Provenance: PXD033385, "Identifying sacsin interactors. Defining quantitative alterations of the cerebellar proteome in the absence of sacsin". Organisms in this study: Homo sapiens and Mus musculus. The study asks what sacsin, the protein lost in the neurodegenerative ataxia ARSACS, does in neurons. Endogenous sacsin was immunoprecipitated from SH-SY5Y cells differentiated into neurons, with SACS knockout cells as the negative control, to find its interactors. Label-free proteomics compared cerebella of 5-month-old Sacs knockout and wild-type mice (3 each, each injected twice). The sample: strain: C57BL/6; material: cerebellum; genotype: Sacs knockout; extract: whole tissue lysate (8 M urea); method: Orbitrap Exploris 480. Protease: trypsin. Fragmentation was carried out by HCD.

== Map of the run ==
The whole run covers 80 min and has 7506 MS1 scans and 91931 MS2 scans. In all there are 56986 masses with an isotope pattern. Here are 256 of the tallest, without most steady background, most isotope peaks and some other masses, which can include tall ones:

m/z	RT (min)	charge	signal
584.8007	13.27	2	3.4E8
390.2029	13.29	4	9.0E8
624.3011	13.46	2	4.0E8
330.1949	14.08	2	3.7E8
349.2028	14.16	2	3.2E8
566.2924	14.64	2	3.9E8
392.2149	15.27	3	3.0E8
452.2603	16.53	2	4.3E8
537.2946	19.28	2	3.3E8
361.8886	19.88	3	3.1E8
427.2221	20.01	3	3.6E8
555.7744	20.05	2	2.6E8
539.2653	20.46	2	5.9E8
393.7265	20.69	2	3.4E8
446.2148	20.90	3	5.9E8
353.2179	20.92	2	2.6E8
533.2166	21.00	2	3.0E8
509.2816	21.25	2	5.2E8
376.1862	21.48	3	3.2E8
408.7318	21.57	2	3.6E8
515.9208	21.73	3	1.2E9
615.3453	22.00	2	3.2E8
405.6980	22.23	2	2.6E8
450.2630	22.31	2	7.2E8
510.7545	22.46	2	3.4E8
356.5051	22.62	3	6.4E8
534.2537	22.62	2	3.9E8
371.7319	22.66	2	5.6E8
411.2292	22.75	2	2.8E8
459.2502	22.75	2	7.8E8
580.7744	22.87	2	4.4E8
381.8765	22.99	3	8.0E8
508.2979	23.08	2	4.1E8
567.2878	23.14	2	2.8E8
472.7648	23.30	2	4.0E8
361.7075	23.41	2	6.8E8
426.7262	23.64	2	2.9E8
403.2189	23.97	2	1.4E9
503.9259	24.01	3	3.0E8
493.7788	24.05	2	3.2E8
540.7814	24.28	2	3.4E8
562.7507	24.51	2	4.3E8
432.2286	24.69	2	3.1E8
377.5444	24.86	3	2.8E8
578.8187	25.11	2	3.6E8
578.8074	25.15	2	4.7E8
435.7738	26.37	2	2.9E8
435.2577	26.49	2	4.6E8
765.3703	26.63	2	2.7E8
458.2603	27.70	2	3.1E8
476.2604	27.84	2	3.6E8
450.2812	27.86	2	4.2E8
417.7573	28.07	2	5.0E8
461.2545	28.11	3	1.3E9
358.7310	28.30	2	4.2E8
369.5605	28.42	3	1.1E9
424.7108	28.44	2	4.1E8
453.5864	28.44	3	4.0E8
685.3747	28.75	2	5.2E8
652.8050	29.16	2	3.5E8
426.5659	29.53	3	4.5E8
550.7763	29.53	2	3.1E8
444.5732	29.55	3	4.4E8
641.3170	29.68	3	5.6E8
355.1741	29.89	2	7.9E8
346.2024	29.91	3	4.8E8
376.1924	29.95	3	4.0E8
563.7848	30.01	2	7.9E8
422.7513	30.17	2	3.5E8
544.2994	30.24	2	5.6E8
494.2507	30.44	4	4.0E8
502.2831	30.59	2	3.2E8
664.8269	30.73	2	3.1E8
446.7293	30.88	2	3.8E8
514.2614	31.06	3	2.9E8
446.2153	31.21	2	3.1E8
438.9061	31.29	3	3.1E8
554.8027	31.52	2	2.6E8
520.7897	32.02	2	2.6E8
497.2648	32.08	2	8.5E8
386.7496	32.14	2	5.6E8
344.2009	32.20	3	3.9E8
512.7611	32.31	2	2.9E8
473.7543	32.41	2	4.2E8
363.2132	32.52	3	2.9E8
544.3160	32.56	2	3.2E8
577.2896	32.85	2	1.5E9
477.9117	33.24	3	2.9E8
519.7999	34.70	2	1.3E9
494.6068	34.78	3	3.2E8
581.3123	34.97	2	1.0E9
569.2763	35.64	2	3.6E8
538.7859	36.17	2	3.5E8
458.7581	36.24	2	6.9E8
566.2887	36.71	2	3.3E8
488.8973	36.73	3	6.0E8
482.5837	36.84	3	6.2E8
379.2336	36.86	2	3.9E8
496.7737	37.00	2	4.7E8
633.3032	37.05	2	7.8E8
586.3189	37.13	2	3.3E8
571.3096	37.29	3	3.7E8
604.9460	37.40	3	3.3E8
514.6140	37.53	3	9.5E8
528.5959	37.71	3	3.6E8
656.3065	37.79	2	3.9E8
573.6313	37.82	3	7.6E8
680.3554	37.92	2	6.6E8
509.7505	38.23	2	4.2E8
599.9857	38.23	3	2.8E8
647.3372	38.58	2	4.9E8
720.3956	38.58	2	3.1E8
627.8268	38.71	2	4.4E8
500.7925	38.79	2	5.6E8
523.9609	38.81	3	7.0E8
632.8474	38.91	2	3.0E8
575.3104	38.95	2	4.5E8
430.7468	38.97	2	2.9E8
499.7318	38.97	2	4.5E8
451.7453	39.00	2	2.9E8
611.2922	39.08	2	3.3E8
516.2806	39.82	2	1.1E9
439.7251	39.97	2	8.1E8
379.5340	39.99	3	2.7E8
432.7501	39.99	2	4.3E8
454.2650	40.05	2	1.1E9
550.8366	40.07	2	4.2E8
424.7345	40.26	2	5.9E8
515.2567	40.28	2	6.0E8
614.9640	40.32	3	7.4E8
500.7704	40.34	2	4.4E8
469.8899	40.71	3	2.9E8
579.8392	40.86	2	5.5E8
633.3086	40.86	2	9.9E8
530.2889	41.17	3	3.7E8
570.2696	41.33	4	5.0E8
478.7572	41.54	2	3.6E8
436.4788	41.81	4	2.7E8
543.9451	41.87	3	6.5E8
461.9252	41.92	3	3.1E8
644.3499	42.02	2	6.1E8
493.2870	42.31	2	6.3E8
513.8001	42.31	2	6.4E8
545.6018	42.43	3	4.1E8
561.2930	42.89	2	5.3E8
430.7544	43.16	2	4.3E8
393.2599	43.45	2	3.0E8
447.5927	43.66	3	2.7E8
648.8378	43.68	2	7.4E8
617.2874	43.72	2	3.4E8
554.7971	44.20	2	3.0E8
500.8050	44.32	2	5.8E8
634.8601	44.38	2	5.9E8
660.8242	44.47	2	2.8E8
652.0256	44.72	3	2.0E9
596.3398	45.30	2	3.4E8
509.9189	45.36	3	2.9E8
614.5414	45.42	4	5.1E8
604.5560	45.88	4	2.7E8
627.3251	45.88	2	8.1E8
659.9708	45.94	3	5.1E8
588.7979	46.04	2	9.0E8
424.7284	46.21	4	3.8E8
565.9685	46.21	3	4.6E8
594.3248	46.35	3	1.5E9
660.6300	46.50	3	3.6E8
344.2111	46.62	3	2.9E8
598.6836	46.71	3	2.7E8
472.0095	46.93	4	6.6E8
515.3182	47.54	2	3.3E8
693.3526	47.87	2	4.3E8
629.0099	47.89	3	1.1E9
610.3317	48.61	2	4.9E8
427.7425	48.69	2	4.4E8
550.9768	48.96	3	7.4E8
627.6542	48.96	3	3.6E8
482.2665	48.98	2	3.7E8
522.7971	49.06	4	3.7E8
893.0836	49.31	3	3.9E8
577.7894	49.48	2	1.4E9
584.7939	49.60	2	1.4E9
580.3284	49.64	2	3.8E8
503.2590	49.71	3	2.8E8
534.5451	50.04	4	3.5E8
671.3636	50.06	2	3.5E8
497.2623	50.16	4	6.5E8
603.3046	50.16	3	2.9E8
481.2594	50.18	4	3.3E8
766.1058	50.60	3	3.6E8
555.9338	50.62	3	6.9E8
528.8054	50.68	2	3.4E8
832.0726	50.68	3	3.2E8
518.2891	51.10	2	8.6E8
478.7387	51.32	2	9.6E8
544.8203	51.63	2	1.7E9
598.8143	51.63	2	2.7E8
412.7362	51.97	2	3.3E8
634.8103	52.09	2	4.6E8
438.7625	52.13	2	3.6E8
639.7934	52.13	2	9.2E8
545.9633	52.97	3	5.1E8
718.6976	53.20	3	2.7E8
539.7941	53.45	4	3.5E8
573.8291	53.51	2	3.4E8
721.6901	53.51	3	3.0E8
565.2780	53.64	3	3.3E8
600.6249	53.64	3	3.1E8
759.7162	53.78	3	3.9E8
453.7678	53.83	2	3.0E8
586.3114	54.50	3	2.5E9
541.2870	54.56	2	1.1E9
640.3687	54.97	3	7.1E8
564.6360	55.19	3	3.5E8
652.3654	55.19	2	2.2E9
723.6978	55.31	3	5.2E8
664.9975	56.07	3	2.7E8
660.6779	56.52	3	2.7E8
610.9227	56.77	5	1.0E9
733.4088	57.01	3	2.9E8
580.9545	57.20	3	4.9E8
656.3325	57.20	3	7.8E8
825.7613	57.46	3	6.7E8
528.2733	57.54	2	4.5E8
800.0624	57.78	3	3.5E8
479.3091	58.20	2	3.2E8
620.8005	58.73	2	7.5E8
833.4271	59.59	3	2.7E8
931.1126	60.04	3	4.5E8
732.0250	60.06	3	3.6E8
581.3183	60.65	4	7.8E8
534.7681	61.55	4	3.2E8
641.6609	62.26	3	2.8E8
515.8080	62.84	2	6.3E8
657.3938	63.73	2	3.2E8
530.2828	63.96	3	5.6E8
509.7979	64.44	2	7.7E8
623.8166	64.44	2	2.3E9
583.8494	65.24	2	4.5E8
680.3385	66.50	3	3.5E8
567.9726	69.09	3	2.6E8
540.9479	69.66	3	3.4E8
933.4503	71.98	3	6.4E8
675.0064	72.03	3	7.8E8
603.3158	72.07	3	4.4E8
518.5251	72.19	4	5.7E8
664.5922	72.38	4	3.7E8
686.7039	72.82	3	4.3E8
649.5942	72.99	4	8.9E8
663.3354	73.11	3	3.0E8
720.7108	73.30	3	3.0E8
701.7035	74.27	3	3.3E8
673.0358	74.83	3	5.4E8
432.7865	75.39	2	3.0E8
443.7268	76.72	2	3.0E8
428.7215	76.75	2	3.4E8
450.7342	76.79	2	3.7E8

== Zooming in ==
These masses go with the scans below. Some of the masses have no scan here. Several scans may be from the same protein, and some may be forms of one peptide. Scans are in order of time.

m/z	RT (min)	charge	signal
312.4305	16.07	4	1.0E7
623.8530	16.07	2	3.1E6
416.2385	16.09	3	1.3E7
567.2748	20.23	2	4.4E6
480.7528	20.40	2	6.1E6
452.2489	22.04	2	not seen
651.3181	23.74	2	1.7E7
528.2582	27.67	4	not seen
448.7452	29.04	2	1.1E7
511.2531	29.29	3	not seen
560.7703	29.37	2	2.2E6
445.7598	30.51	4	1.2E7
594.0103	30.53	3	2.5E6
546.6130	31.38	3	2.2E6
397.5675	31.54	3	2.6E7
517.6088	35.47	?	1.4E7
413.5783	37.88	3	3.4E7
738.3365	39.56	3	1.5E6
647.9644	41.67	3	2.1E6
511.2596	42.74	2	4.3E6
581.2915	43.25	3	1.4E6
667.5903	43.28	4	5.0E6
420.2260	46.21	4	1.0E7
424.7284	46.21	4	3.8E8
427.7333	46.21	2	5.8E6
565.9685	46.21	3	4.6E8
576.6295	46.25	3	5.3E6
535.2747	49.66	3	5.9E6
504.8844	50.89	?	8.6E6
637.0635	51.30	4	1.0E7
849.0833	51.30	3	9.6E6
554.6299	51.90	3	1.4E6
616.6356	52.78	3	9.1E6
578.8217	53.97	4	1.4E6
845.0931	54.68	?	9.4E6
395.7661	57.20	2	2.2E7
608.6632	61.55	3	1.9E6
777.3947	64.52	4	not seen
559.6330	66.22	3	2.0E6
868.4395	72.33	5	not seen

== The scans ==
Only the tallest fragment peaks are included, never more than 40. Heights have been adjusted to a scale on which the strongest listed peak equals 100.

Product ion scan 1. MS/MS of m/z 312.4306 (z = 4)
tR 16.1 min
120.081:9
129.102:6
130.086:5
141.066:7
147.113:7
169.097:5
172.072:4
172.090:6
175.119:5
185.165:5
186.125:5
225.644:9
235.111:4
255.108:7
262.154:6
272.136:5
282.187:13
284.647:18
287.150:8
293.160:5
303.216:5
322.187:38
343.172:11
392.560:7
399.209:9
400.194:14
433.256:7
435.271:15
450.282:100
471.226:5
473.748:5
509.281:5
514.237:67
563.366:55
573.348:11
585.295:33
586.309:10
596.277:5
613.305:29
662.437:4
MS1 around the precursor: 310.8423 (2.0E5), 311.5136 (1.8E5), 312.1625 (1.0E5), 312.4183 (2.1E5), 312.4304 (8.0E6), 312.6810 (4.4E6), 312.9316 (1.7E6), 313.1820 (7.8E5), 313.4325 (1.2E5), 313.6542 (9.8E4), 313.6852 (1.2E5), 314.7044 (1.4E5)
Fragment ions: imm(F) (120.081), y1-H2O (129.102), y1-NH3 (130.086), y1 (147.113), int. GN (172.072), b3^2 (172.090), y3^2 (225.644), int. DR (272.136), y4^2 (282.187), y2 (303.216), b3 (343.172), y10^3 (392.560), int. RAGN (399.209), int. DRAG (400.194), y3-NH3 (433.256), y3 (450.282), b5 (471.226), y4 (563.366), y5 (662.437)
Top candidate: ADRAGNVIFRK - 0.99

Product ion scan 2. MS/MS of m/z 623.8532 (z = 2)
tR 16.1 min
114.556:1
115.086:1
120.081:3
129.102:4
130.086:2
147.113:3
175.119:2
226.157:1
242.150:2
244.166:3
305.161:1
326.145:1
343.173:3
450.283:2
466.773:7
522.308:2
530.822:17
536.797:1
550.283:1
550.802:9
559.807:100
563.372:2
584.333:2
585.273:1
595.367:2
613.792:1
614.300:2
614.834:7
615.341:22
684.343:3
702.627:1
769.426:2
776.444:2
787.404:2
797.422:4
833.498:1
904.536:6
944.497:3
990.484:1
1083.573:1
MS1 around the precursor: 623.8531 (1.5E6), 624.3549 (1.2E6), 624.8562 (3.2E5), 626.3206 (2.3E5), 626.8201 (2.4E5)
The same neutral mass as scan 1, in a different charge state and at about the same time. The peaks in common include scan 1's b3, y1, y3 and y4.
Fragment ions: imm(F) (120.081), y1-H2O (129.102), y1-NH3 (130.086), y1 (147.113), b3-NH3 (326.145), b3 (343.173), y3 (450.283), y9-NH3^2 (522.308), y9^2 (530.822), b10^2 (550.802), y4 (563.372), b6 (585.273), parent-NH3^2 (615.341), b7 (684.343), b8 (797.422), y7 (833.498), y8 (904.536), b9 (944.497), b10-NH3 (1083.573)
Top candidate: ADRAGNVIFRK - 0.99

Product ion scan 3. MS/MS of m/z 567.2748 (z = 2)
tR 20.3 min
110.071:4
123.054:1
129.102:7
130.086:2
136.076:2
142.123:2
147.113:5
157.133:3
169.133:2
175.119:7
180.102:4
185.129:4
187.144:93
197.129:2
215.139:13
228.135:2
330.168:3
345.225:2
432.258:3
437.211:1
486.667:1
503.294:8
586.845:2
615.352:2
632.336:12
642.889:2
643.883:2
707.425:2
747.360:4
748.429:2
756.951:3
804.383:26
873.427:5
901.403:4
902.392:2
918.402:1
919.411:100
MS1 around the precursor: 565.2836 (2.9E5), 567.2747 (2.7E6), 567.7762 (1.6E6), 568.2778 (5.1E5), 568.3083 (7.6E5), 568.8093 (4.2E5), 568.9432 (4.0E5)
Fragment ions: y1 (175.119), a2 (187.144), b2-H2O (197.129), b2 (215.139), b3 (330.168), y3 (345.225), y4 (432.258), y5 (503.294), y6 (632.336), y7 (747.360), y8 (804.383), y9-H2O (901.403), y9-NH3 (902.392), y9 (919.411)
Top candidate: TIDGDEASAVR - 0.99

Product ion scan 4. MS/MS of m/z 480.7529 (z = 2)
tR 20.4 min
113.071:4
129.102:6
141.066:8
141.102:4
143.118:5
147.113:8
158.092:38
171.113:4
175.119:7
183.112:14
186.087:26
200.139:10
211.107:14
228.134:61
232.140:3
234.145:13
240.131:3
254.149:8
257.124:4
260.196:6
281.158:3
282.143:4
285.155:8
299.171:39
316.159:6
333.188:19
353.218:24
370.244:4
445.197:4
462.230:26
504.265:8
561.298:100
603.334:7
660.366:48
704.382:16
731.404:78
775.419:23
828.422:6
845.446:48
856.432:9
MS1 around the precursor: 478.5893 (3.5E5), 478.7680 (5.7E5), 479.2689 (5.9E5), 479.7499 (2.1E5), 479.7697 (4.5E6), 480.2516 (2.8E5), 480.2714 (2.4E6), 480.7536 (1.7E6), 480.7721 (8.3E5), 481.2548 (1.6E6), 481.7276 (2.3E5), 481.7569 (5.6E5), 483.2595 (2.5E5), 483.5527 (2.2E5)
Fragment ions: y1-H2O (129.102), y1 (147.113), a2 (158.092), b2 (186.087), b3 (257.124), y2 (260.196), y4 (504.265), y5 (603.334), y6 (704.382), y7 (775.419)
Top candidate: NAATVDELK - 0.99

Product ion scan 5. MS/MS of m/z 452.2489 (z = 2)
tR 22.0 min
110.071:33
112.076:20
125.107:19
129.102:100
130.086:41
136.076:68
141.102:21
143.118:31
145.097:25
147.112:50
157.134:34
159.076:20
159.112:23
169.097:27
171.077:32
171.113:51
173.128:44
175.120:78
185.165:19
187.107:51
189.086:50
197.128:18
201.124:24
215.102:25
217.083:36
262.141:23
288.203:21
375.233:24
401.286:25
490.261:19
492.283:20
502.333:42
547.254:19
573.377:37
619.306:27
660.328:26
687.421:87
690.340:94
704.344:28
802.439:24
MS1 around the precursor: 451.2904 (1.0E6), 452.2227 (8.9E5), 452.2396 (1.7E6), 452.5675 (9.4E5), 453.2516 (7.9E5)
Fragment ions: y1 (175.120), a2 (189.086), b2 (217.083), y2 (288.203), y3 (401.286), y4 (502.333), y5 (573.377), y6 (687.421), y7 (802.439)
Top candidate: TDNATLLR - 0.99

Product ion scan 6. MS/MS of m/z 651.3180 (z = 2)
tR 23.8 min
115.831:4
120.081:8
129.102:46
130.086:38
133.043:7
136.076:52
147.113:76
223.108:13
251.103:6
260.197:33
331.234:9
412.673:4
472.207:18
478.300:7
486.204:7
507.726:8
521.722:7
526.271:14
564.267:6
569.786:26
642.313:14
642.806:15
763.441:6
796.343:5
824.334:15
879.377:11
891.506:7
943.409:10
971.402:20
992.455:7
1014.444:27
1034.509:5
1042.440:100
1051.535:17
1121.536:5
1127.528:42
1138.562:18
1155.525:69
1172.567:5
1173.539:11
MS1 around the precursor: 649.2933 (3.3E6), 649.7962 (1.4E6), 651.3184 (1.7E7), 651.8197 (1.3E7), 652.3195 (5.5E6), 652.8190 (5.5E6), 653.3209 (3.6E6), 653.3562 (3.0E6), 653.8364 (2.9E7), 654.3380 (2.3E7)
Fragment ions: imm(F) (120.081), y1-H2O (129.102), y1-NH3 (130.086), imm(C(cam)) (133.043), imm(Y) (136.076), y1 (147.113), a2 (223.108), b2 (251.103), y2 (260.197), y3 (331.234), b6^2 (412.673), y4 (478.300), b7^2 (486.204), b8^2 (521.722), y8^2 (526.271), y9^2 (569.786), parent-H2O^2 (642.313), parent-NH3^2 (642.806), y6 (763.441), a6 (796.343), b6 (824.334), y7 (891.506), a7 (943.409), b7 (971.402), a8 (1014.444), y8-NH3 (1034.509), b8 (1042.440), y8 (1051.535), y9-NH3 (1121.536), a9 (1127.528), y9 (1138.562), b9 (1155.525)
Top candidate: YSC[+57.0215]QREFALK - 0.99

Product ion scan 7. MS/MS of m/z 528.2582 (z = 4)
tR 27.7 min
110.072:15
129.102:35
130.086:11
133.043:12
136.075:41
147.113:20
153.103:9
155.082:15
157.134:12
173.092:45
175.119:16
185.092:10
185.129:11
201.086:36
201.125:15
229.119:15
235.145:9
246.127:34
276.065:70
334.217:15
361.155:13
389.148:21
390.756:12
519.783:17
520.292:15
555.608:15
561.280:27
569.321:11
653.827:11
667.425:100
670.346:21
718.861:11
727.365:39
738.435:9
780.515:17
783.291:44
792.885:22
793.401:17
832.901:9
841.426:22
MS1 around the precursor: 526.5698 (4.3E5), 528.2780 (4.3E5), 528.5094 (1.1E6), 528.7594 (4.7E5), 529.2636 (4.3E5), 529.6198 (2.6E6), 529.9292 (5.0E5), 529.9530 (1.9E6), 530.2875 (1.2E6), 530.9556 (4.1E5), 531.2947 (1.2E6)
Fragment ions: imm(H) (110.072), y1-H2O (129.102), y1-NH3 (130.086), imm(Y) (136.075), y1 (147.113), a2 (173.092), b2 (201.086), y8^2 (519.783), y14^3 (561.280), y9^2 (569.321), y11^2 (670.346), y12-NH3^2 (718.861), y12^2 (727.365), y6 (738.435), y13^2 (792.885), y14-NH3^2 (832.901), y14^2 (841.426)
Top candidate: AEIDPMNSDVYHHRGQLK - 0.99

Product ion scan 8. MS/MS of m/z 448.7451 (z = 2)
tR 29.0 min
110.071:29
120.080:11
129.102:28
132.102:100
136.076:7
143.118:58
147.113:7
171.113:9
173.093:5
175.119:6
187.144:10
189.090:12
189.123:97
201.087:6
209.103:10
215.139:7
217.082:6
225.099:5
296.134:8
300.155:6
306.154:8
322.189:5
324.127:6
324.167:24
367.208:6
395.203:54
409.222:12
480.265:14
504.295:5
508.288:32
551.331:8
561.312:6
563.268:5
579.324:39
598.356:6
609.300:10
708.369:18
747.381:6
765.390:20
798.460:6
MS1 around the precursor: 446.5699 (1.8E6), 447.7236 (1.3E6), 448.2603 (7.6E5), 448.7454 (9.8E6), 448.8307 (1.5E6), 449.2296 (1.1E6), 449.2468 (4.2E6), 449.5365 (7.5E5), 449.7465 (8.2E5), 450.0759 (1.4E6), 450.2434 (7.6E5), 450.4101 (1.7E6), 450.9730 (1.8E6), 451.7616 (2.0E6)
Fragment ions: imm(H) (110.071), y1 (132.102), y2-H2O (171.113), int. AE-CO (173.093), y2 (189.123), int. AE (201.087), int. HA (209.103), int. SH (225.099), int. SHA (296.134), y3-H2O (300.155), b3-H2O (306.154), int. HAL (322.189), b3 (324.167), a4 (367.208), b4 (395.203), int. SHAL (409.222), b5 (508.288), a6 (551.331), b6-H2O (561.312), b6 (579.324), b7 (708.369), b8-H2O (747.381), b8 (765.390)
Top candidate: VSHALAEGL - 0.99

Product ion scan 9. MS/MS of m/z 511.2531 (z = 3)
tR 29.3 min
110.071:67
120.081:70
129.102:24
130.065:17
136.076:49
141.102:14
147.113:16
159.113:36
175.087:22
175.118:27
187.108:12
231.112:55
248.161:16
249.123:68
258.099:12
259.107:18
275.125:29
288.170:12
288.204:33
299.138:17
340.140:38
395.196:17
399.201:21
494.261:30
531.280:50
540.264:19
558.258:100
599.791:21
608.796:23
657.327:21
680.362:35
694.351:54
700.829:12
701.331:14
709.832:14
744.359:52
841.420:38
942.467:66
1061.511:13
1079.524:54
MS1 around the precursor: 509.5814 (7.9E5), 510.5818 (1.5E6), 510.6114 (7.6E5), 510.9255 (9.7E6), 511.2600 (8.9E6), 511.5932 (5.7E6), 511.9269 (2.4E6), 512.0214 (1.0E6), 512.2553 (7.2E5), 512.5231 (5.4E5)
Fragment ions: nothing assigned
Top candidate: unassigned

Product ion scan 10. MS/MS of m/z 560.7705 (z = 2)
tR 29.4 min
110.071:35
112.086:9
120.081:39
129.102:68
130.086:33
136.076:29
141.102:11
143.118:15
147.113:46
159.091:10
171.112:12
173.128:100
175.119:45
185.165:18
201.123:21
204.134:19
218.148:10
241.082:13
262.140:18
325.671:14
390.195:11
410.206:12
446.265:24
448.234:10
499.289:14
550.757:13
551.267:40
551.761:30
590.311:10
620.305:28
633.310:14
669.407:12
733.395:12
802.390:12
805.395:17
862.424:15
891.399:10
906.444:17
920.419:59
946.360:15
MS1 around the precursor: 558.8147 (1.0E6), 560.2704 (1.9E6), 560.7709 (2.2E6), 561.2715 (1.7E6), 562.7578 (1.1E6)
Fragment ions: y1-H2O (129.102), y1-NH3 (130.086), y1 (147.113), b2-NH3 (241.082), y2 (262.140), parent-H2O^2 (551.267), parent-NH3^2 (551.761), y6 (620.305), y7 (733.395), y8 (862.424)
Top candidate: QEELGAMVDK via the M+1 peak - 0.95

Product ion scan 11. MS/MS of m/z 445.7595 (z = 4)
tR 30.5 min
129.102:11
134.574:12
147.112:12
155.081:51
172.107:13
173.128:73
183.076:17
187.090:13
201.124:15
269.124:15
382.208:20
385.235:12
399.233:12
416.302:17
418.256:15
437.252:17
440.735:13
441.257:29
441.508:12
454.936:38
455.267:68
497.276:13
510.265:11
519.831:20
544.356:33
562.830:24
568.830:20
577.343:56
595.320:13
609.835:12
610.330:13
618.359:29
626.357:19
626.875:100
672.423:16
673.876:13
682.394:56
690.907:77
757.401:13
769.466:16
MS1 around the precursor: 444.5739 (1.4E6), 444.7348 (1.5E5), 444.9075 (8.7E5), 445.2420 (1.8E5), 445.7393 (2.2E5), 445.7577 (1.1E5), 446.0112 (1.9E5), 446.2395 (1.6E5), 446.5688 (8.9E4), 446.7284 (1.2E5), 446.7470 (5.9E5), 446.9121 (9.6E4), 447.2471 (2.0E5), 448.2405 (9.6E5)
Fragment ions: y1-H2O (129.102), y1 (147.112), a2 (172.107), int. SL-CO (173.128), b2-NH3 (183.076), int. SL (201.124), b3-H2O (269.124), b4-H2O (382.208), y6^2 (385.235), y3 (416.302), y10^3 (418.256), b8-H2O^2 (440.735), parent-H2O^4 (441.257), parent-NH3^4 (441.508), b9-H2O^2 (497.276), b5-H2O (510.265), y8^2 (519.831), y4 (544.356), y9-NH3^2 (568.830), y9^2 (577.343), b11-H2O^2 (609.835), b6-NH3 (610.330), y10-NH3^2 (618.359), y10^2 (626.875), y5 (672.423), y11-NH3^2 (682.394), y11^2 (690.907), y6 (769.466)
Top candidate: QASLQVDRLPQQIRK - 0.99

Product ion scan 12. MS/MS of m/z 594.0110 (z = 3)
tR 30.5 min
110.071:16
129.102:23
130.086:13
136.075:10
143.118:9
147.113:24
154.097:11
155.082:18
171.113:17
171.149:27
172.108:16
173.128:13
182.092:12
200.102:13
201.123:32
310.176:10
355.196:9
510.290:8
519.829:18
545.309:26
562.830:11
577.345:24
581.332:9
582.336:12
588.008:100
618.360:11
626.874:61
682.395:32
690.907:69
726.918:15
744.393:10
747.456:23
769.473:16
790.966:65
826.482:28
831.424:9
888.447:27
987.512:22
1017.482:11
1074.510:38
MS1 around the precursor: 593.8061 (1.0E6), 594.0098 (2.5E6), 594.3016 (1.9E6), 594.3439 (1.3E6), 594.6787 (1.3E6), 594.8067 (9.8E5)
Same neutral mass as scan 11, in a different charge state and at about the same time. The peaks in common include scan 11's y1, y6, y8^2, y9^2, y10^2 and y11^2.
Fragment ions: y1-H2O (129.102), y1-NH3 (130.086), y1 (147.113), a2 (172.108), int. SL-CO (173.128), b2-H2O (182.092), b2 (200.102), int. SL (201.123), y8^2 (519.829), y9^2 (577.345), parent-H2O^3 (588.008), y10-NH3^2 (618.360), y10^2 (626.874), y11-NH3^2 (682.395), y11^2 (690.907), y12^2 (747.456), y6 (769.473), y13^2 (790.966), y14^2 (826.482)
Top candidate: QASLQVDRLPQQIRK - 0.99

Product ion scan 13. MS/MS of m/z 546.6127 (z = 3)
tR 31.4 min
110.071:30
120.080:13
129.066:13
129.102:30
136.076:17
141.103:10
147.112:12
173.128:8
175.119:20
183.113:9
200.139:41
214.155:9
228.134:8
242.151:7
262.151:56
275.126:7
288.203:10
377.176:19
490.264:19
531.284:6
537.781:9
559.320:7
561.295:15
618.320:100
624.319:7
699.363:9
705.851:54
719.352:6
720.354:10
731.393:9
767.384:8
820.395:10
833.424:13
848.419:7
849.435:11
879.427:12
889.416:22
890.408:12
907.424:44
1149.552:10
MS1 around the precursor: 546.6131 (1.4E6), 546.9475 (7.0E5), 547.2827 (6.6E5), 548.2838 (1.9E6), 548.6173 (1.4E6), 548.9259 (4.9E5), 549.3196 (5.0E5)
Fragment ions: int. GA (129.066), imm(Y) (136.076), y1 (175.119), a2 (200.139), b2 (228.134), int. IGA (242.151), y2 (262.151), y3 (377.176), y4 (490.264), y5 (561.295), y6 (618.320), y12^2 (624.319), y13^2 (705.851), b7 (820.395), a8 (879.427), b8-H2O (889.416), b8-NH3 (890.408), b8 (907.424)
Top candidate: NLYREGSSIGAIDSR - 0.99

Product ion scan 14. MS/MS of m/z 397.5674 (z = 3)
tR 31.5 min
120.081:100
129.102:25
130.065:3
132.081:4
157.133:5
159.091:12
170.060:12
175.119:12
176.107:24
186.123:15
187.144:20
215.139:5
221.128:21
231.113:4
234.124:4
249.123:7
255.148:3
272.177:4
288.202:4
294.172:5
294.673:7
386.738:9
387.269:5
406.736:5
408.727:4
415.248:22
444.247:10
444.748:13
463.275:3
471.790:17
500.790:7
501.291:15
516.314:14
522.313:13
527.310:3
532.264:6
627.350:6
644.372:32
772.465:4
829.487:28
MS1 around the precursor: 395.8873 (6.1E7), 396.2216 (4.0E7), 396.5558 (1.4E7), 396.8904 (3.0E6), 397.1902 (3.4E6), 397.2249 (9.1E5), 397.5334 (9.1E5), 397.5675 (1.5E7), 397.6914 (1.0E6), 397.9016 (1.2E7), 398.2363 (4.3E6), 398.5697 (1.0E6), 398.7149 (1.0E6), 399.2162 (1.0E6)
Fragment ions: imm(F) (120.081), y1 (175.119), int. GK (186.123), int. TL-CO (187.144), int. TL (215.139), a2 (221.128), b2-H2O (231.113), b2 (249.123), y2 (288.202), y6^2 (386.738), y3 (387.269), y7-NH3^2 (406.736), y7^2 (415.248), y8-NH3^2 (463.275), y8^2 (471.790), y4 (516.314), y9^2 (522.313), y5-NH3 (627.350), y5 (644.372), y6 (772.465), y7 (829.487)
Top candidate: FTLGKQEVIR - 0.99

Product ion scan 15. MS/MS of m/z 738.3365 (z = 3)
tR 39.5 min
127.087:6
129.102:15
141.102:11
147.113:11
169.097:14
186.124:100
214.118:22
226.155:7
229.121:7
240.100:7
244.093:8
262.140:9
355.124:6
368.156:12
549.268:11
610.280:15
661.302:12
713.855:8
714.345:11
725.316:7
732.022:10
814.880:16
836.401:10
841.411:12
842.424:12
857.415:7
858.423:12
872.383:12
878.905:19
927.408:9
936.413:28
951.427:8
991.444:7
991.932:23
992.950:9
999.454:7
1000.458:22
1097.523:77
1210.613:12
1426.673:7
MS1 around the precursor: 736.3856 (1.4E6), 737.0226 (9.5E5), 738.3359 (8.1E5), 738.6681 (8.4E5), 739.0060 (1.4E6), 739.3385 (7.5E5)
Fragment ions: y1-H2O (129.102), y1 (147.113), a2 (186.124), b2 (214.118), int. PK (226.155), int. QD (244.093), y2 (262.140), y10^2 (549.268), y6 (610.280), y13^2 (713.855), y7 (725.316), y15^2 (814.880), y8 (872.383), y17^2 (878.905), y18-H2O^2 (927.408), y18^2 (936.413), y19-H2O^2 (991.444), y19-NH3^2 (991.932), y9 (1000.458), y10 (1097.523), y11 (1210.613), y13 (1426.673)
Top candidate: NVQDGASDSEIPKFDGAGYDK - 0.99

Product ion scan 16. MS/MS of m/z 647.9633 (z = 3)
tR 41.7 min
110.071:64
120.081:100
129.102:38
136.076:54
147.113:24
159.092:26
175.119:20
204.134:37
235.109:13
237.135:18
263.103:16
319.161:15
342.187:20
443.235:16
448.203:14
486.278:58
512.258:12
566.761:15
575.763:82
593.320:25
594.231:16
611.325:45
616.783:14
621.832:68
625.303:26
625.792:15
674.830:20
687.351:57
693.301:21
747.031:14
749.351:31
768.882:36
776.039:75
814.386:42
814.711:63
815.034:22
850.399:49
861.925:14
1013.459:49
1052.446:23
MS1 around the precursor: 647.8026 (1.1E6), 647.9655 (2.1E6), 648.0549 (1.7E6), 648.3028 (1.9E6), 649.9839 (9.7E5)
Fragment ions: imm(H) (110.071), y1-H2O (129.102), imm(Y) (136.076), y1 (147.113), y2 (204.134), int. VH (237.135), y3 (319.161), b3 (342.187), b4 (443.235), y4 (448.203), y10-H2O^2 (566.761), y10^2 (575.763), b5 (594.231), b11-H2O^2 (616.783), y11^2 (625.303), y12^2 (674.830), b6 (693.301), y7 (749.351), y8 (850.399), y9 (1013.459)
Top candidate: RGQTC[+47.9847]VVHYTGMLEDGK - 0.90

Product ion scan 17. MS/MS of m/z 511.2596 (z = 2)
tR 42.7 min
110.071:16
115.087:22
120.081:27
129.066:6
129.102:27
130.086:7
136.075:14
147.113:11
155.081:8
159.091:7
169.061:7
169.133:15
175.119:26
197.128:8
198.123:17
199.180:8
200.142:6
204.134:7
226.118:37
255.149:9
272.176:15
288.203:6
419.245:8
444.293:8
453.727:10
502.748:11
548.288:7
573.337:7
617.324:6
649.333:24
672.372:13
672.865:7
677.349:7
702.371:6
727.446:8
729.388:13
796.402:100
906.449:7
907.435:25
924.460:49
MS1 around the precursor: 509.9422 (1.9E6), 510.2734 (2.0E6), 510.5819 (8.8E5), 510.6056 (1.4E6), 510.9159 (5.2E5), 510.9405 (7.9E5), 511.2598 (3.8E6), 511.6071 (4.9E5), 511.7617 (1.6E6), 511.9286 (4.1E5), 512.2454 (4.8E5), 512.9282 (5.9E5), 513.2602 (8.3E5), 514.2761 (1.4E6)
Fragment ions: imm(F) (120.081), y1 (175.119), a2 (198.123), b2 (226.118), y3 (419.245), y7-H2O^2 (453.727), parent-NH3^2 (502.748), y4 (548.288), y5 (649.333), y6 (796.402), y7-H2O (906.449), y7-NH3 (907.435), y7 (924.460)
Top candidate: PQFTELMR - 0.99

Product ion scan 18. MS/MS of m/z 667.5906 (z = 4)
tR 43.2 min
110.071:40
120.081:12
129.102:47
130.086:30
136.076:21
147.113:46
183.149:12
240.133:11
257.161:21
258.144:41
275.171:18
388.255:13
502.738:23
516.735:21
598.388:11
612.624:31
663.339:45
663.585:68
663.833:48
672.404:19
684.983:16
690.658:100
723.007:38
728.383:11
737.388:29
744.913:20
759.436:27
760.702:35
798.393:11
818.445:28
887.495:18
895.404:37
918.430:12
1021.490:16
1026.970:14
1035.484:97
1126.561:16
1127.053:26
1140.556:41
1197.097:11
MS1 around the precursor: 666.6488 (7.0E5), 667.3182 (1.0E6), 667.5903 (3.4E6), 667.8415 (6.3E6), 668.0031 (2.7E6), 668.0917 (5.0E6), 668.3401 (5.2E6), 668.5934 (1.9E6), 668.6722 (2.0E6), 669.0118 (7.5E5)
Fragment ions: imm(H) (110.071), imm(F) (120.081), y1-H2O (129.102), y1-NH3 (130.086), imm(Y) (136.076), y1 (147.113), y2-H2O (257.161), y2-NH3 (258.144), y2 (275.171), y3 (388.255), b8^2 (516.735), y5 (598.388), b15^3 (612.624), parent-NH3^4 (663.339), parent-NH3^4 M+1 (663.585), parent-NH3^4 M+2 (663.833), b17^3 (690.658), b18^3 (723.007), y13^2 (744.913), b19^3 (760.702), b20^3 (798.393), y14^2 (818.445), b7 (895.404), b15^2 (918.430), b17-NH3^2 (1026.970), b17^2 (1035.484), b19^2 (1140.556), b20^2 (1197.097)
Top candidate: RYEFQGNHFQVTRGDYAPILQK - 0.45; else RYEFQGNHFQVTRGDYAPIIQK - 0.45
The sequence fits with Ile and with Leu.

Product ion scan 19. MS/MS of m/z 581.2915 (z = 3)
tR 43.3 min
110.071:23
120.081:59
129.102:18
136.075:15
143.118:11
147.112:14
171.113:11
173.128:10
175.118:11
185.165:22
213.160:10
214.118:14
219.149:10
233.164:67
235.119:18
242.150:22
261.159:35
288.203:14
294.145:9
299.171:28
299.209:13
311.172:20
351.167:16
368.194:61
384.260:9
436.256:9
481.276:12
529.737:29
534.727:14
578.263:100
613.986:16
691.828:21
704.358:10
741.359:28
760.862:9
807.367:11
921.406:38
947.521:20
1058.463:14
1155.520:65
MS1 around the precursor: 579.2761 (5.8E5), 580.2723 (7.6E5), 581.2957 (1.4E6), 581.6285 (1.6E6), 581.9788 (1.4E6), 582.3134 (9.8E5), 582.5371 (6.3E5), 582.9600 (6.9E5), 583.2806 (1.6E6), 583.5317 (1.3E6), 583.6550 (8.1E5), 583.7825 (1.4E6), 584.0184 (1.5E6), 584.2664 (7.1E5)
Fragment ions: imm(H) (110.071), imm(F) (120.081), int. GI-CO (143.118), int. GI (171.113), y1 (175.118), int. VGG (214.118), a2 (233.164), int. PH (235.119), b2 (261.159), y2 (288.203), y9^2 (529.737), y10^2 (578.263), y13^2 (691.828), y6 (704.358), y14^2 (741.359), y7 (807.367), y8 (921.406), y9 (1058.463), y10 (1155.520)
Top candidate: IFVGGIPHNCGETELR - 0.99

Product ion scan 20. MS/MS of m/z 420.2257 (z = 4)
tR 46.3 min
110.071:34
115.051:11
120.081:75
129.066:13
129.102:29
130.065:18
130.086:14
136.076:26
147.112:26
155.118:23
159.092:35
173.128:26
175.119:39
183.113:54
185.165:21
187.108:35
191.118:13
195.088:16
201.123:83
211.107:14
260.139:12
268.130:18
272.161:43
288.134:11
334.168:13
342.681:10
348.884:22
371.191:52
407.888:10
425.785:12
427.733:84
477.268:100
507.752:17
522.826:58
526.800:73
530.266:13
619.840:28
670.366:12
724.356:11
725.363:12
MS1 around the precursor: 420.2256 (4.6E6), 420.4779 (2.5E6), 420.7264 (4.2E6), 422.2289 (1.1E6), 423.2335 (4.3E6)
Fragment ions: imm(H) (110.071), int. GA (129.066), imm(W) (159.092), y1 (175.119), a2 (183.113), int. GH (195.088), b2 (211.107), int. TW-CO (260.139), b3 (268.130), int. TW (288.134), y5-NH3^2 (334.168), y5^2 (342.681), y6^2 (371.191), y7^2 (427.733), y8^2 (477.268), y9^2 (526.800), y4-NH3 (530.266), y10^2 (619.840), y11^2 (670.366), y6-NH3 (724.356), b7 (725.363)
Top candidate: D[-18.0106]LGATWVVLGHSERR - 0.85

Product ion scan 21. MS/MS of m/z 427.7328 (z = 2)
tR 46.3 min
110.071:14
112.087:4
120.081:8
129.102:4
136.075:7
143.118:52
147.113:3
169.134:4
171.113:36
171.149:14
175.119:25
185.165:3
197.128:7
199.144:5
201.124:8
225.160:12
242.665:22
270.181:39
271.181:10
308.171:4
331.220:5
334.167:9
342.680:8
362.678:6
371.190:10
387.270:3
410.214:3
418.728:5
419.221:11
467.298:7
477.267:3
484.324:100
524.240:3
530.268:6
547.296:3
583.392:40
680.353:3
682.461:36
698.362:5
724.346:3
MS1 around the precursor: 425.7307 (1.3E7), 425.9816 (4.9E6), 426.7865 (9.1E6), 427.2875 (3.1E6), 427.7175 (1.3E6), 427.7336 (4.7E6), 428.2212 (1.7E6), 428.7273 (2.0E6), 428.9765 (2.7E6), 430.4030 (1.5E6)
Relative to scan 20, this peptide measures about 823.42 Da lighter. The two peak together, so the shorter may have broken off the longer in the ion source. Recurring here: scan 20's y1, y5^2 and y6^2.
Fragment ions: imm(H) (110.071), imm(R-NH3) (112.087), a2 (143.118), b2 (171.113), y1 (175.119), b3 (308.171), y2 (331.220), y5-NH3^2 (334.167), y5^2 (342.680), y6-NH3^2 (362.678), y6^2 (371.190), parent-H2O^2 (418.728), parent-NH3^2 (419.221), y4-NH3 (530.268), y4 (547.296), b6 (680.353), y6-NH3 (724.346)
Top candidate: LGHSERR - 0.95

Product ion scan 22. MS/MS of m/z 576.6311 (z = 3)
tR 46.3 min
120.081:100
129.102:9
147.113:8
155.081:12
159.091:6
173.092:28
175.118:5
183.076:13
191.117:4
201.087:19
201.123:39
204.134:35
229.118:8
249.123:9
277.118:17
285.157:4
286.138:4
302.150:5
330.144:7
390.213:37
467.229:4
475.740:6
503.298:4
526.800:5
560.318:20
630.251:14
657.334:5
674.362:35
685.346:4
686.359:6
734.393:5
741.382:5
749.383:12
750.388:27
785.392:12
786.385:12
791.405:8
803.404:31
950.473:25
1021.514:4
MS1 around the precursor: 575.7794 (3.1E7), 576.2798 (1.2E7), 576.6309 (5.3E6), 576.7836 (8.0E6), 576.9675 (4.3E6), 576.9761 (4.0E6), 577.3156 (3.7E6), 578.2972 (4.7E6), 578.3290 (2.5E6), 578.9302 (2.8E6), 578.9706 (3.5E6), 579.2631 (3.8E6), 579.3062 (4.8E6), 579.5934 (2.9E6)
Fragment ions: imm(W) (159.091), y1 (175.118), a2 (201.123), b2 (229.118), b3 (286.138), y9^2 (526.800), y11^2 (686.359), y13^2 (750.388)
Top candidate: DLGATW[+31.9898]VVLGHSERR - 0.40

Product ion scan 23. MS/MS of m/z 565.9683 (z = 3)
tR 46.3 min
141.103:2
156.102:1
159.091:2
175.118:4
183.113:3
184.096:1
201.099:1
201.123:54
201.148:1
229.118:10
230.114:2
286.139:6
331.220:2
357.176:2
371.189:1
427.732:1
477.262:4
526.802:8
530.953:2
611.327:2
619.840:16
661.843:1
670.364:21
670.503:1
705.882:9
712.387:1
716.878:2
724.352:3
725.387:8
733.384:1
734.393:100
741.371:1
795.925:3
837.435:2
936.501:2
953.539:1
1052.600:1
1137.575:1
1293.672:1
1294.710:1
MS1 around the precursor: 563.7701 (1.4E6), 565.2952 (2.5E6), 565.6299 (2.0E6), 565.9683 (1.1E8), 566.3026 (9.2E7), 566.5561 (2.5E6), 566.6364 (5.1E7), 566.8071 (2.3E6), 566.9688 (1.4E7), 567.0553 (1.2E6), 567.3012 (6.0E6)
Relative to scan 20, this peptide measures about 18.01 Da heavier. The peaks in common include that scan's y1, y6^2, y7^2, y8^2, y9^2, y10^2 and y11^2. Shifted by that mass: that scan's b2 to 229.118, b3 to 286.139.
Fragment ions: imm(W) (159.091), y1 (175.118), a2 (201.123), b2 (229.118), int. GAT (230.114), b3 (286.139), y2 (331.220), b4 (357.176), y6^2 (371.189), y7^2 (427.732), y8^2 (477.262), y9^2 (526.802), y10-NH3^2 (611.327), y10^2 (619.840), y11^2 (670.364), y12^2 (705.882), y6-NH3 (724.352), y13-H2O^2 (725.387), y13^2 (734.393), y6 (741.371), y7-NH3 (837.435), y8-NH3 (936.501), y9 (1052.600)
Top candidate: DLGATWVVLGHSERR - 0.99

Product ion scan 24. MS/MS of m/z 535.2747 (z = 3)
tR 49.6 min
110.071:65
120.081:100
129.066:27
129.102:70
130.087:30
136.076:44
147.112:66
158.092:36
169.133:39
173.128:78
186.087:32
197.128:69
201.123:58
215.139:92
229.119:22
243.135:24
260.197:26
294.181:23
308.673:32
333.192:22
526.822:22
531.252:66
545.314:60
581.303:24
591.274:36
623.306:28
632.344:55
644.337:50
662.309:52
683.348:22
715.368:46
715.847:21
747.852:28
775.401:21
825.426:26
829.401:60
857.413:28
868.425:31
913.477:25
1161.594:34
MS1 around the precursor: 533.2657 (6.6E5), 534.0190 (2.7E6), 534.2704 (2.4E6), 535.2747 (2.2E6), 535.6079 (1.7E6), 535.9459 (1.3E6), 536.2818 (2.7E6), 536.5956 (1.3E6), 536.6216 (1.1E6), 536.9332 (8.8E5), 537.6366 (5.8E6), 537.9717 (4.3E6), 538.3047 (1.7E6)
Fragment ions: imm(F) (120.081), y1-H2O (129.102), y1-NH3 (130.087), y1 (147.112), a2 (173.128), b2 (201.123), y2 (260.197), y5 (545.314), y11^2 (581.303), y6 (632.344), y9 (913.477), y11 (1161.594)
Top candidate: VTNGAFTGE[-18.0106]ISPGMIK - 0.30; else VTNGAFT[-18.0106]GEISPGMIK - 0.10
The site of the modification is ambiguous.

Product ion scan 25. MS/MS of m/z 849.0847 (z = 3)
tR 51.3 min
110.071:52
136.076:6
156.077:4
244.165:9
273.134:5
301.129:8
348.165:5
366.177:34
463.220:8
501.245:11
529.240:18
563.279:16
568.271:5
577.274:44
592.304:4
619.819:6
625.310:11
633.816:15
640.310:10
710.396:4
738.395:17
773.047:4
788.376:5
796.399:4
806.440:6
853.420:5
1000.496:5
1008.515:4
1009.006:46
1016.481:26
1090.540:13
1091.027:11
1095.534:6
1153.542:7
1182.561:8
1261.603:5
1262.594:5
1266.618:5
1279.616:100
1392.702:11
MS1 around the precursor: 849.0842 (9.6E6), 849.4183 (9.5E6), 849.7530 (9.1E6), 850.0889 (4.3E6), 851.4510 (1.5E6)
Fragment ions: imm(H) (110.071), imm(Y) (136.076), y2 (244.165), int. HY-CO (273.134), int. HY (301.129), b3-H2O (348.165), b3 (366.177), a4 (501.245), b4 (529.240), b10-H2O^2 (568.271), b10^2 (577.274), y5 (592.304), int. PAVGYH (625.310), b11^2 (633.816), y12^2 (640.310), y21^3 (773.047), b7 (796.399), y7 (806.440), b8 (853.420), y19-NH3^2 (1000.496), y19^2 (1009.006), b9 (1016.481), y20^2 (1090.540), y10 (1095.534), b10 (1153.542), y11 (1182.561), y12-H2O (1261.603), y12-NH3 (1262.594), b11 (1266.618), y12 (1279.616), y13 (1392.702)
Top candidate: LDHYPAVGYHLPSSSDTLFNSPK - 0.99

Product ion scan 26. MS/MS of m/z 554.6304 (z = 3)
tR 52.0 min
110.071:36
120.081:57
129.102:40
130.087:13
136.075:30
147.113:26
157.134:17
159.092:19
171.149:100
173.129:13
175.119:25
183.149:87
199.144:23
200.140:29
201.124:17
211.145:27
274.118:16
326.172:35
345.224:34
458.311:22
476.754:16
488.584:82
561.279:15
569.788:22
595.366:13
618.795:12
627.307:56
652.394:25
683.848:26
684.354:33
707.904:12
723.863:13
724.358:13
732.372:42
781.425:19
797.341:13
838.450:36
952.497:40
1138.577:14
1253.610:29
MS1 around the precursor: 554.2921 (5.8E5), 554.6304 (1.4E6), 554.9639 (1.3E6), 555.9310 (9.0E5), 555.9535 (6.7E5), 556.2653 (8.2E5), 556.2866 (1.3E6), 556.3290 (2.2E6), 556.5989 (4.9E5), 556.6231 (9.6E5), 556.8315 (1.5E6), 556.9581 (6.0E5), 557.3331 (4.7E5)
Fragment ions: imm(H) (110.071), imm(W) (159.092), a2 (171.149), y1 (175.119), int. PL-CO (183.149), b2 (199.144), int. PL (211.145), int. PLD (326.172), y3 (345.224), y4 (458.311), y9^2 (476.754), y13^3 (488.584), y10-NH3^2 (561.279), y10^2 (569.788), y5 (595.366), y11-NH3^2 (618.795), y11^2 (627.307), y6 (652.394), y12^2 (683.848), y12^2 M+1 (684.354), y13-NH3^2 (723.863), y13-NH3^2 M+1 (724.358), y13^2 (732.372), y7 (781.425), y8 (838.450), y9 (952.497), y10 (1138.577), y11 (1253.610)
Top candidate: VVPLDWNGEGHIGLR - 0.99

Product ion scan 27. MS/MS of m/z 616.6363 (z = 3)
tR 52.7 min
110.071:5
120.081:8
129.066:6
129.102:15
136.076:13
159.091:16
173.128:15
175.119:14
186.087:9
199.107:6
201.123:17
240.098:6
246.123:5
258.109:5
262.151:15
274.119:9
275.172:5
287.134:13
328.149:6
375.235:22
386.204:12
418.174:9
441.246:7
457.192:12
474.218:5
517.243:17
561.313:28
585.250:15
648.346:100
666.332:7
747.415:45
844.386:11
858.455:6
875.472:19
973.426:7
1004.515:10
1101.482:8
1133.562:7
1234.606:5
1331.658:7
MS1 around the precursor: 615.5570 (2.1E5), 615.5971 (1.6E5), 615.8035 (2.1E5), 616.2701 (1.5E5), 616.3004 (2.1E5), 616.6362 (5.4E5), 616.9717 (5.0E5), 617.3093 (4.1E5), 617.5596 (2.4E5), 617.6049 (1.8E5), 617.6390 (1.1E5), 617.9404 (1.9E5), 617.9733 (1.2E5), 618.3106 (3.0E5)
Fragment ions: imm(W) (159.091), a2 (173.128), y1 (175.119), int. GQ (186.087), int. PT (199.107), b2 (201.123), int. EQ-H2O (240.098), int. SW-CO (246.123), int. EQ (258.109), y2 (262.151), int. SW (274.119), int. TGQ (287.134), int. PTE (328.149), y3 (375.235), b4 (386.204), int. TGQM (418.174), int. PTEE (457.192), b5 (517.243), y4 (561.313), int. PTEEQ (585.250), y5 (648.346), y11^2 (666.332), y6 (747.415), b8 (844.386), y7 (875.472), b9 (973.426), y8 (1004.515), b10 (1101.482), y9 (1133.562), y10 (1234.606), y11 (1331.658)
Top candidate: VTGQMPTEEQVSWLSR - 0.99

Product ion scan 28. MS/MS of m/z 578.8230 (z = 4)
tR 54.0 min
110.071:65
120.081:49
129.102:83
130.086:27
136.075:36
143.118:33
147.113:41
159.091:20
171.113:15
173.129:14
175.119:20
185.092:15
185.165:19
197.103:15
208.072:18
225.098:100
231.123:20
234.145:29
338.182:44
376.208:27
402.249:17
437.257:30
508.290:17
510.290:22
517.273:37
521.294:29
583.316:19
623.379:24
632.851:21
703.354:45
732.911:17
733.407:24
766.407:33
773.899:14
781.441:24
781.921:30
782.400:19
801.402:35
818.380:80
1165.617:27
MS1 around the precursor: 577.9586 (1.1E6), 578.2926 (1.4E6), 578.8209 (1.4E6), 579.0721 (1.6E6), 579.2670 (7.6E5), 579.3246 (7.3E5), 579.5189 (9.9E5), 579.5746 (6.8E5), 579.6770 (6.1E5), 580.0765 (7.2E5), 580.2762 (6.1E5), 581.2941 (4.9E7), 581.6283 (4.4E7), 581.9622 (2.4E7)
Fragment ions: imm(H) (110.071), y1-H2O (129.102), y1-NH3 (130.086), imm(Y) (136.075), int. VA-CO (143.118), y1 (147.113), int. VA (171.113), int. PS (185.092), a2 (197.103), b2 (225.098), y2 (234.145), b3 (338.182), b7^2 (376.208), b4 (437.257), b5 (508.290), y4 (510.290), y13^3 (521.294), y9^2 (583.316), y5 (623.379), y10^2 (632.851), y12^2 (732.911), b7-H2O (733.407), y13^2 (781.441), y9 (1165.617)
Top candidate: SHLVAKDPSLVYEHLLYLSK - 0.99

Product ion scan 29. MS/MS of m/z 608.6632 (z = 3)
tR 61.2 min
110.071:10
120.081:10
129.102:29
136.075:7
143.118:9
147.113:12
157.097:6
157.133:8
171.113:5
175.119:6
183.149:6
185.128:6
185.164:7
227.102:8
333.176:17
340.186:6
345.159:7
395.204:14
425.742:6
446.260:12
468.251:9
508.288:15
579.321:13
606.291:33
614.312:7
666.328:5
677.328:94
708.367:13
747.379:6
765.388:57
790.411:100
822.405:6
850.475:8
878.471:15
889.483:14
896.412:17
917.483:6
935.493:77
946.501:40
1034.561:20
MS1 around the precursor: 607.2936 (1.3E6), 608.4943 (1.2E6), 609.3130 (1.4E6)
Compared with scan 8, the neutral mass is about 927.49 Da heavier. Recurring here: scan 8's b4, b5, b6, b7 and b8.
Fragment ions: imm(H) (110.071), y1-H2O (129.102), int. GL-CO (143.118), y1 (147.113), int. GV (157.097), int. AL-CO (157.133), int. GL (171.113), int. AL (185.128), y3 (333.176), int. IAC[+57.0215] (345.159), b4 (395.204), y4 (446.260), b10^2 (468.251), b5 (508.288), b6 (579.321), y5 (606.291), y6 (677.328), b7 (708.367), b8-H2O (747.379), b8 (765.388), y7 (790.411), a9 (850.475), b9 (878.471), y8 (889.483), b10-H2O (917.483), b10 (935.493), y9 (946.501), b11 (1034.561)
Top candidate: VSHALAEGLGVIAC[+57.0215]IGEK - 0.99

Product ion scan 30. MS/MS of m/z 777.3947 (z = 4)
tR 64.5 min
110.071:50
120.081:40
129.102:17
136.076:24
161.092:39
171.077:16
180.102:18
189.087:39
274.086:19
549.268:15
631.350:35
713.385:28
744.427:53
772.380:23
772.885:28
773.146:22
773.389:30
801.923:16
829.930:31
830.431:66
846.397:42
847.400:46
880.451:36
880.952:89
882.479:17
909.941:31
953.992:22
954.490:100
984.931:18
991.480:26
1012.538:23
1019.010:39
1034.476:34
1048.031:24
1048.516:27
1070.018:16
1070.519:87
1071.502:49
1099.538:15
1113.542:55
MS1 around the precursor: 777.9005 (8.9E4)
Fragment ions: imm(H) (110.071), imm(F) (120.081), imm(Y) (136.076), y6 (631.350), y7 (744.427), b13^2 (772.380), parent-H2O^4 (772.885), parent-NH3^4 (773.146), y13-H2O^2 (773.389), y14-H2O^2 (830.431), b15^2 (909.941), b16^2 (991.480), y9 (1012.538), b17^2 (1048.031), b18^2 (1113.542)
Top candidate: SVTQRWERGEISNFQYLMHLNTLAGR - 0.85

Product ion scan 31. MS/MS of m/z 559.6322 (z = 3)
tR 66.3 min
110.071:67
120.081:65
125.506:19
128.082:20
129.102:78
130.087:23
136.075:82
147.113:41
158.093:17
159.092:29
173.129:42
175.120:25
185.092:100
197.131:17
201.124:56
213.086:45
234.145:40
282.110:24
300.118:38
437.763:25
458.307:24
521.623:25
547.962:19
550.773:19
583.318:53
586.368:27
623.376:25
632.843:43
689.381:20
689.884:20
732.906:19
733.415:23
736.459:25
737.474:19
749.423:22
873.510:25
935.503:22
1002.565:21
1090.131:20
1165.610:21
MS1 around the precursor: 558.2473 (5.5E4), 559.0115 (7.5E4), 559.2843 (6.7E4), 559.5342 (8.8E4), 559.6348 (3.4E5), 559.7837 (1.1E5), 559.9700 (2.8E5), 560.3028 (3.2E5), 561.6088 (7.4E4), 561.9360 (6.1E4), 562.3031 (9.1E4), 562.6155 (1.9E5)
Compared with scan 28, this peptide measures about 635.39 Da lighter. The peaks in common include scan 28's y1, y2, y5, y9, y9^2, y10^2 and y12^2.
Fragment ions: imm(H) (110.071), y1-H2O (129.102), y1-NH3 (130.087), imm(Y) (136.075), y1 (147.113), int. SL-CO (173.129), a2 (185.092), int. SL (201.124), b2 (213.086), y2 (234.145), b3-H2O (282.110), b3 (300.118), y9^2 (583.318), y5 (623.376), y10^2 (632.843), y11^2 (689.381), y11^2 M+1 (689.884), y12^2 (732.906), y12^2 M+1 (733.415), y6 (736.459), y7 (873.510), y8 (1002.565), y9 (1165.610)
Top candidate: DPSLVYEHLLYLSK - 0.99

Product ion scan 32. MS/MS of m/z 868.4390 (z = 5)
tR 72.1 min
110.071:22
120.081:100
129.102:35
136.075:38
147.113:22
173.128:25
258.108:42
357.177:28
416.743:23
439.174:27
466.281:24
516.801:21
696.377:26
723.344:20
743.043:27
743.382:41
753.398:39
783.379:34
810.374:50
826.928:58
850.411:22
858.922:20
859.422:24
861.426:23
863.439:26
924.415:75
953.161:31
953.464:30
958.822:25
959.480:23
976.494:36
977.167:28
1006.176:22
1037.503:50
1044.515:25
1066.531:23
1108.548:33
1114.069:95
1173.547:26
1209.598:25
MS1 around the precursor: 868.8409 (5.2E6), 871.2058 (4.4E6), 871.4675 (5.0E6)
Fragment ions: imm(H) (110.071), imm(F) (120.081), b8^2 (416.743), b9^2 (466.281), b10^2 (516.801), b13^2 (696.377), y6 (723.344), b14^2 (753.398), y7 (810.374), b15^2 (826.928), y8 (924.415), b26^3 (958.822), b28^3 (1006.176), y9 (1037.503), y10 (1108.548), y11 (1209.598)
Top candidate: RAALPSHVVTMLDNFPTNLHPM[+15.9949]SQLSAAITALNSESNFAR - 0.90

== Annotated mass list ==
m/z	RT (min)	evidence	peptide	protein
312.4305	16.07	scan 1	ADRAGNVIFRK	Oxct1
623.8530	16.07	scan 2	ADRAGNVIFRK	Oxct1
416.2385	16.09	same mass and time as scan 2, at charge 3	ADRAGNVIFRK	Oxct1
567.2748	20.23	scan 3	TIDGDEASAVR	Cntnap2
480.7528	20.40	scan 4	NAATVDELK	Sgip1
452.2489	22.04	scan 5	TDNATLLR	Wdfy3
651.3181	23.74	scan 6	YSC[+57.0215]QREFALK	Cs
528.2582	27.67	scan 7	AEIDPMNSDVYHHRGQLK	Tomm70
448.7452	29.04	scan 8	VSHALAEGL	Tpi1
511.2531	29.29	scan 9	unknown	-
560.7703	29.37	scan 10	QEELGAMVDK via the M+1 peak	Hip1r
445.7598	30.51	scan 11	QASLQVDRLPQQIRK	Cntnap2
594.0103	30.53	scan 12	QASLQVDRLPQQIRK	Cntnap2
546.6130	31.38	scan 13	NLYREGSSIGAIDSR	Cs
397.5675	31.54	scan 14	FTLGKQEVIR	Fkbp1a
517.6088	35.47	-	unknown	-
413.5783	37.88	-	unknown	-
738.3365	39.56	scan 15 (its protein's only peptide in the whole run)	NVQDGASDSEIPKFDGAGYDK	Katnal1 (rests on one peptide)
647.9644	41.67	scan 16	RGQTC[+47.9847]VVHYTGMLEDGK	Fkbp1a
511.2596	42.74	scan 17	PQFTELMR	Cs
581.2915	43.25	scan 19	IFVGGIPHNCGETELR	Dazap1
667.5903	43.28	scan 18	RYEFQGNHFQVTRGDYAPILQK (I or L uncertain)	Dpp3
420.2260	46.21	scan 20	D[-18.0106]LGATWVVLGHSERR	Tpi1
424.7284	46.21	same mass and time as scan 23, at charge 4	DLGATWVVLGHSERR	Tpi1
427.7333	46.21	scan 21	LGHSERR	Tpi1
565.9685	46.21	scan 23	DLGATWVVLGHSERR	Tpi1
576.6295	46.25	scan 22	DLGATW[+31.9898]VVLGHSERR (only a guess)	Tpi1, if the peptide is right
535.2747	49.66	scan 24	VTNGAFTGE[-18.0106]ISPGMIK (only a guess)	Tpi1, if the peptide is right
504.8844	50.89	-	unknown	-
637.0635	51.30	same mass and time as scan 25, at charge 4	LDHYPAVGYHLPSSSDTLFNSPK	Cntnap2
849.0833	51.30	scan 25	LDHYPAVGYHLPSSSDTLFNSPK	Cntnap2
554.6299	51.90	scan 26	VVPLDWNGEGHIGLR	a variant or close relative of Cntnap2
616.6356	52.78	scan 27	VTGQMPTEEQVSWLSR	Cs
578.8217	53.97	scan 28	SHLVAKDPSLVYEHLLYLSK	Spag1
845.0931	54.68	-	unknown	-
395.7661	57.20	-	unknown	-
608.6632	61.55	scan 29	VSHALAEGLGVIAC[+57.0215]IGEK	Tpi1
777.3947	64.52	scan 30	SVTQRWERGEISNFQYLMHLNTLAGR	Wdfy3
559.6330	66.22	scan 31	DPSLVYEHLLYLSK	Spag1
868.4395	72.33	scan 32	RAALPSHVVTMLDNFPTNLHPM[+15.9949]SQLSAAITALNSESNFAR	Cs

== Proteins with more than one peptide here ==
- Scans 3, 11, 12, 25 and 26: 4 peptides of Contactin-associated protein-like 2 (Cntnap2, Q9CPW0) or of its close relatives.
- Scans 5 and 30: 2 peptides of WD repeat and FYVE domain-containing protein 3 (Wdfy3, Q6VNB8). These scans cover residues 2503-2510 and 2675-2700 of its 3508 residues.
- Scans 6, 13, 17, 27 and 32: 5 peptides of Citrate synthase, mitochondrial (Cs, Q9CZU6). These scans cover residues 124-139, 144-183, 219-233, 249-256 and 357-366 of its 464 residues.
- Scans 8, 20, 21, 23 and 29: 4 peptides of Triosephosphate isomerase (Tpi1, P17751). These scans cover residues 86-100 and 114-131 of its 249 residues. Scans 22 and 24 may belong here too.
- Scans 14 and 16: 2 peptides of Peptidyl-prolyl cis-trans isomerase FKBP1A (Fkbp1a, P26883). These scans cover residues 19-35 and 49-58 of its 108 residues.
- Scans 28 and 31: 2 peptides of Sperm-associated antigen 1 (Spag1, Q80ZX8). These scans cover residues 834-853 of its 901 residues.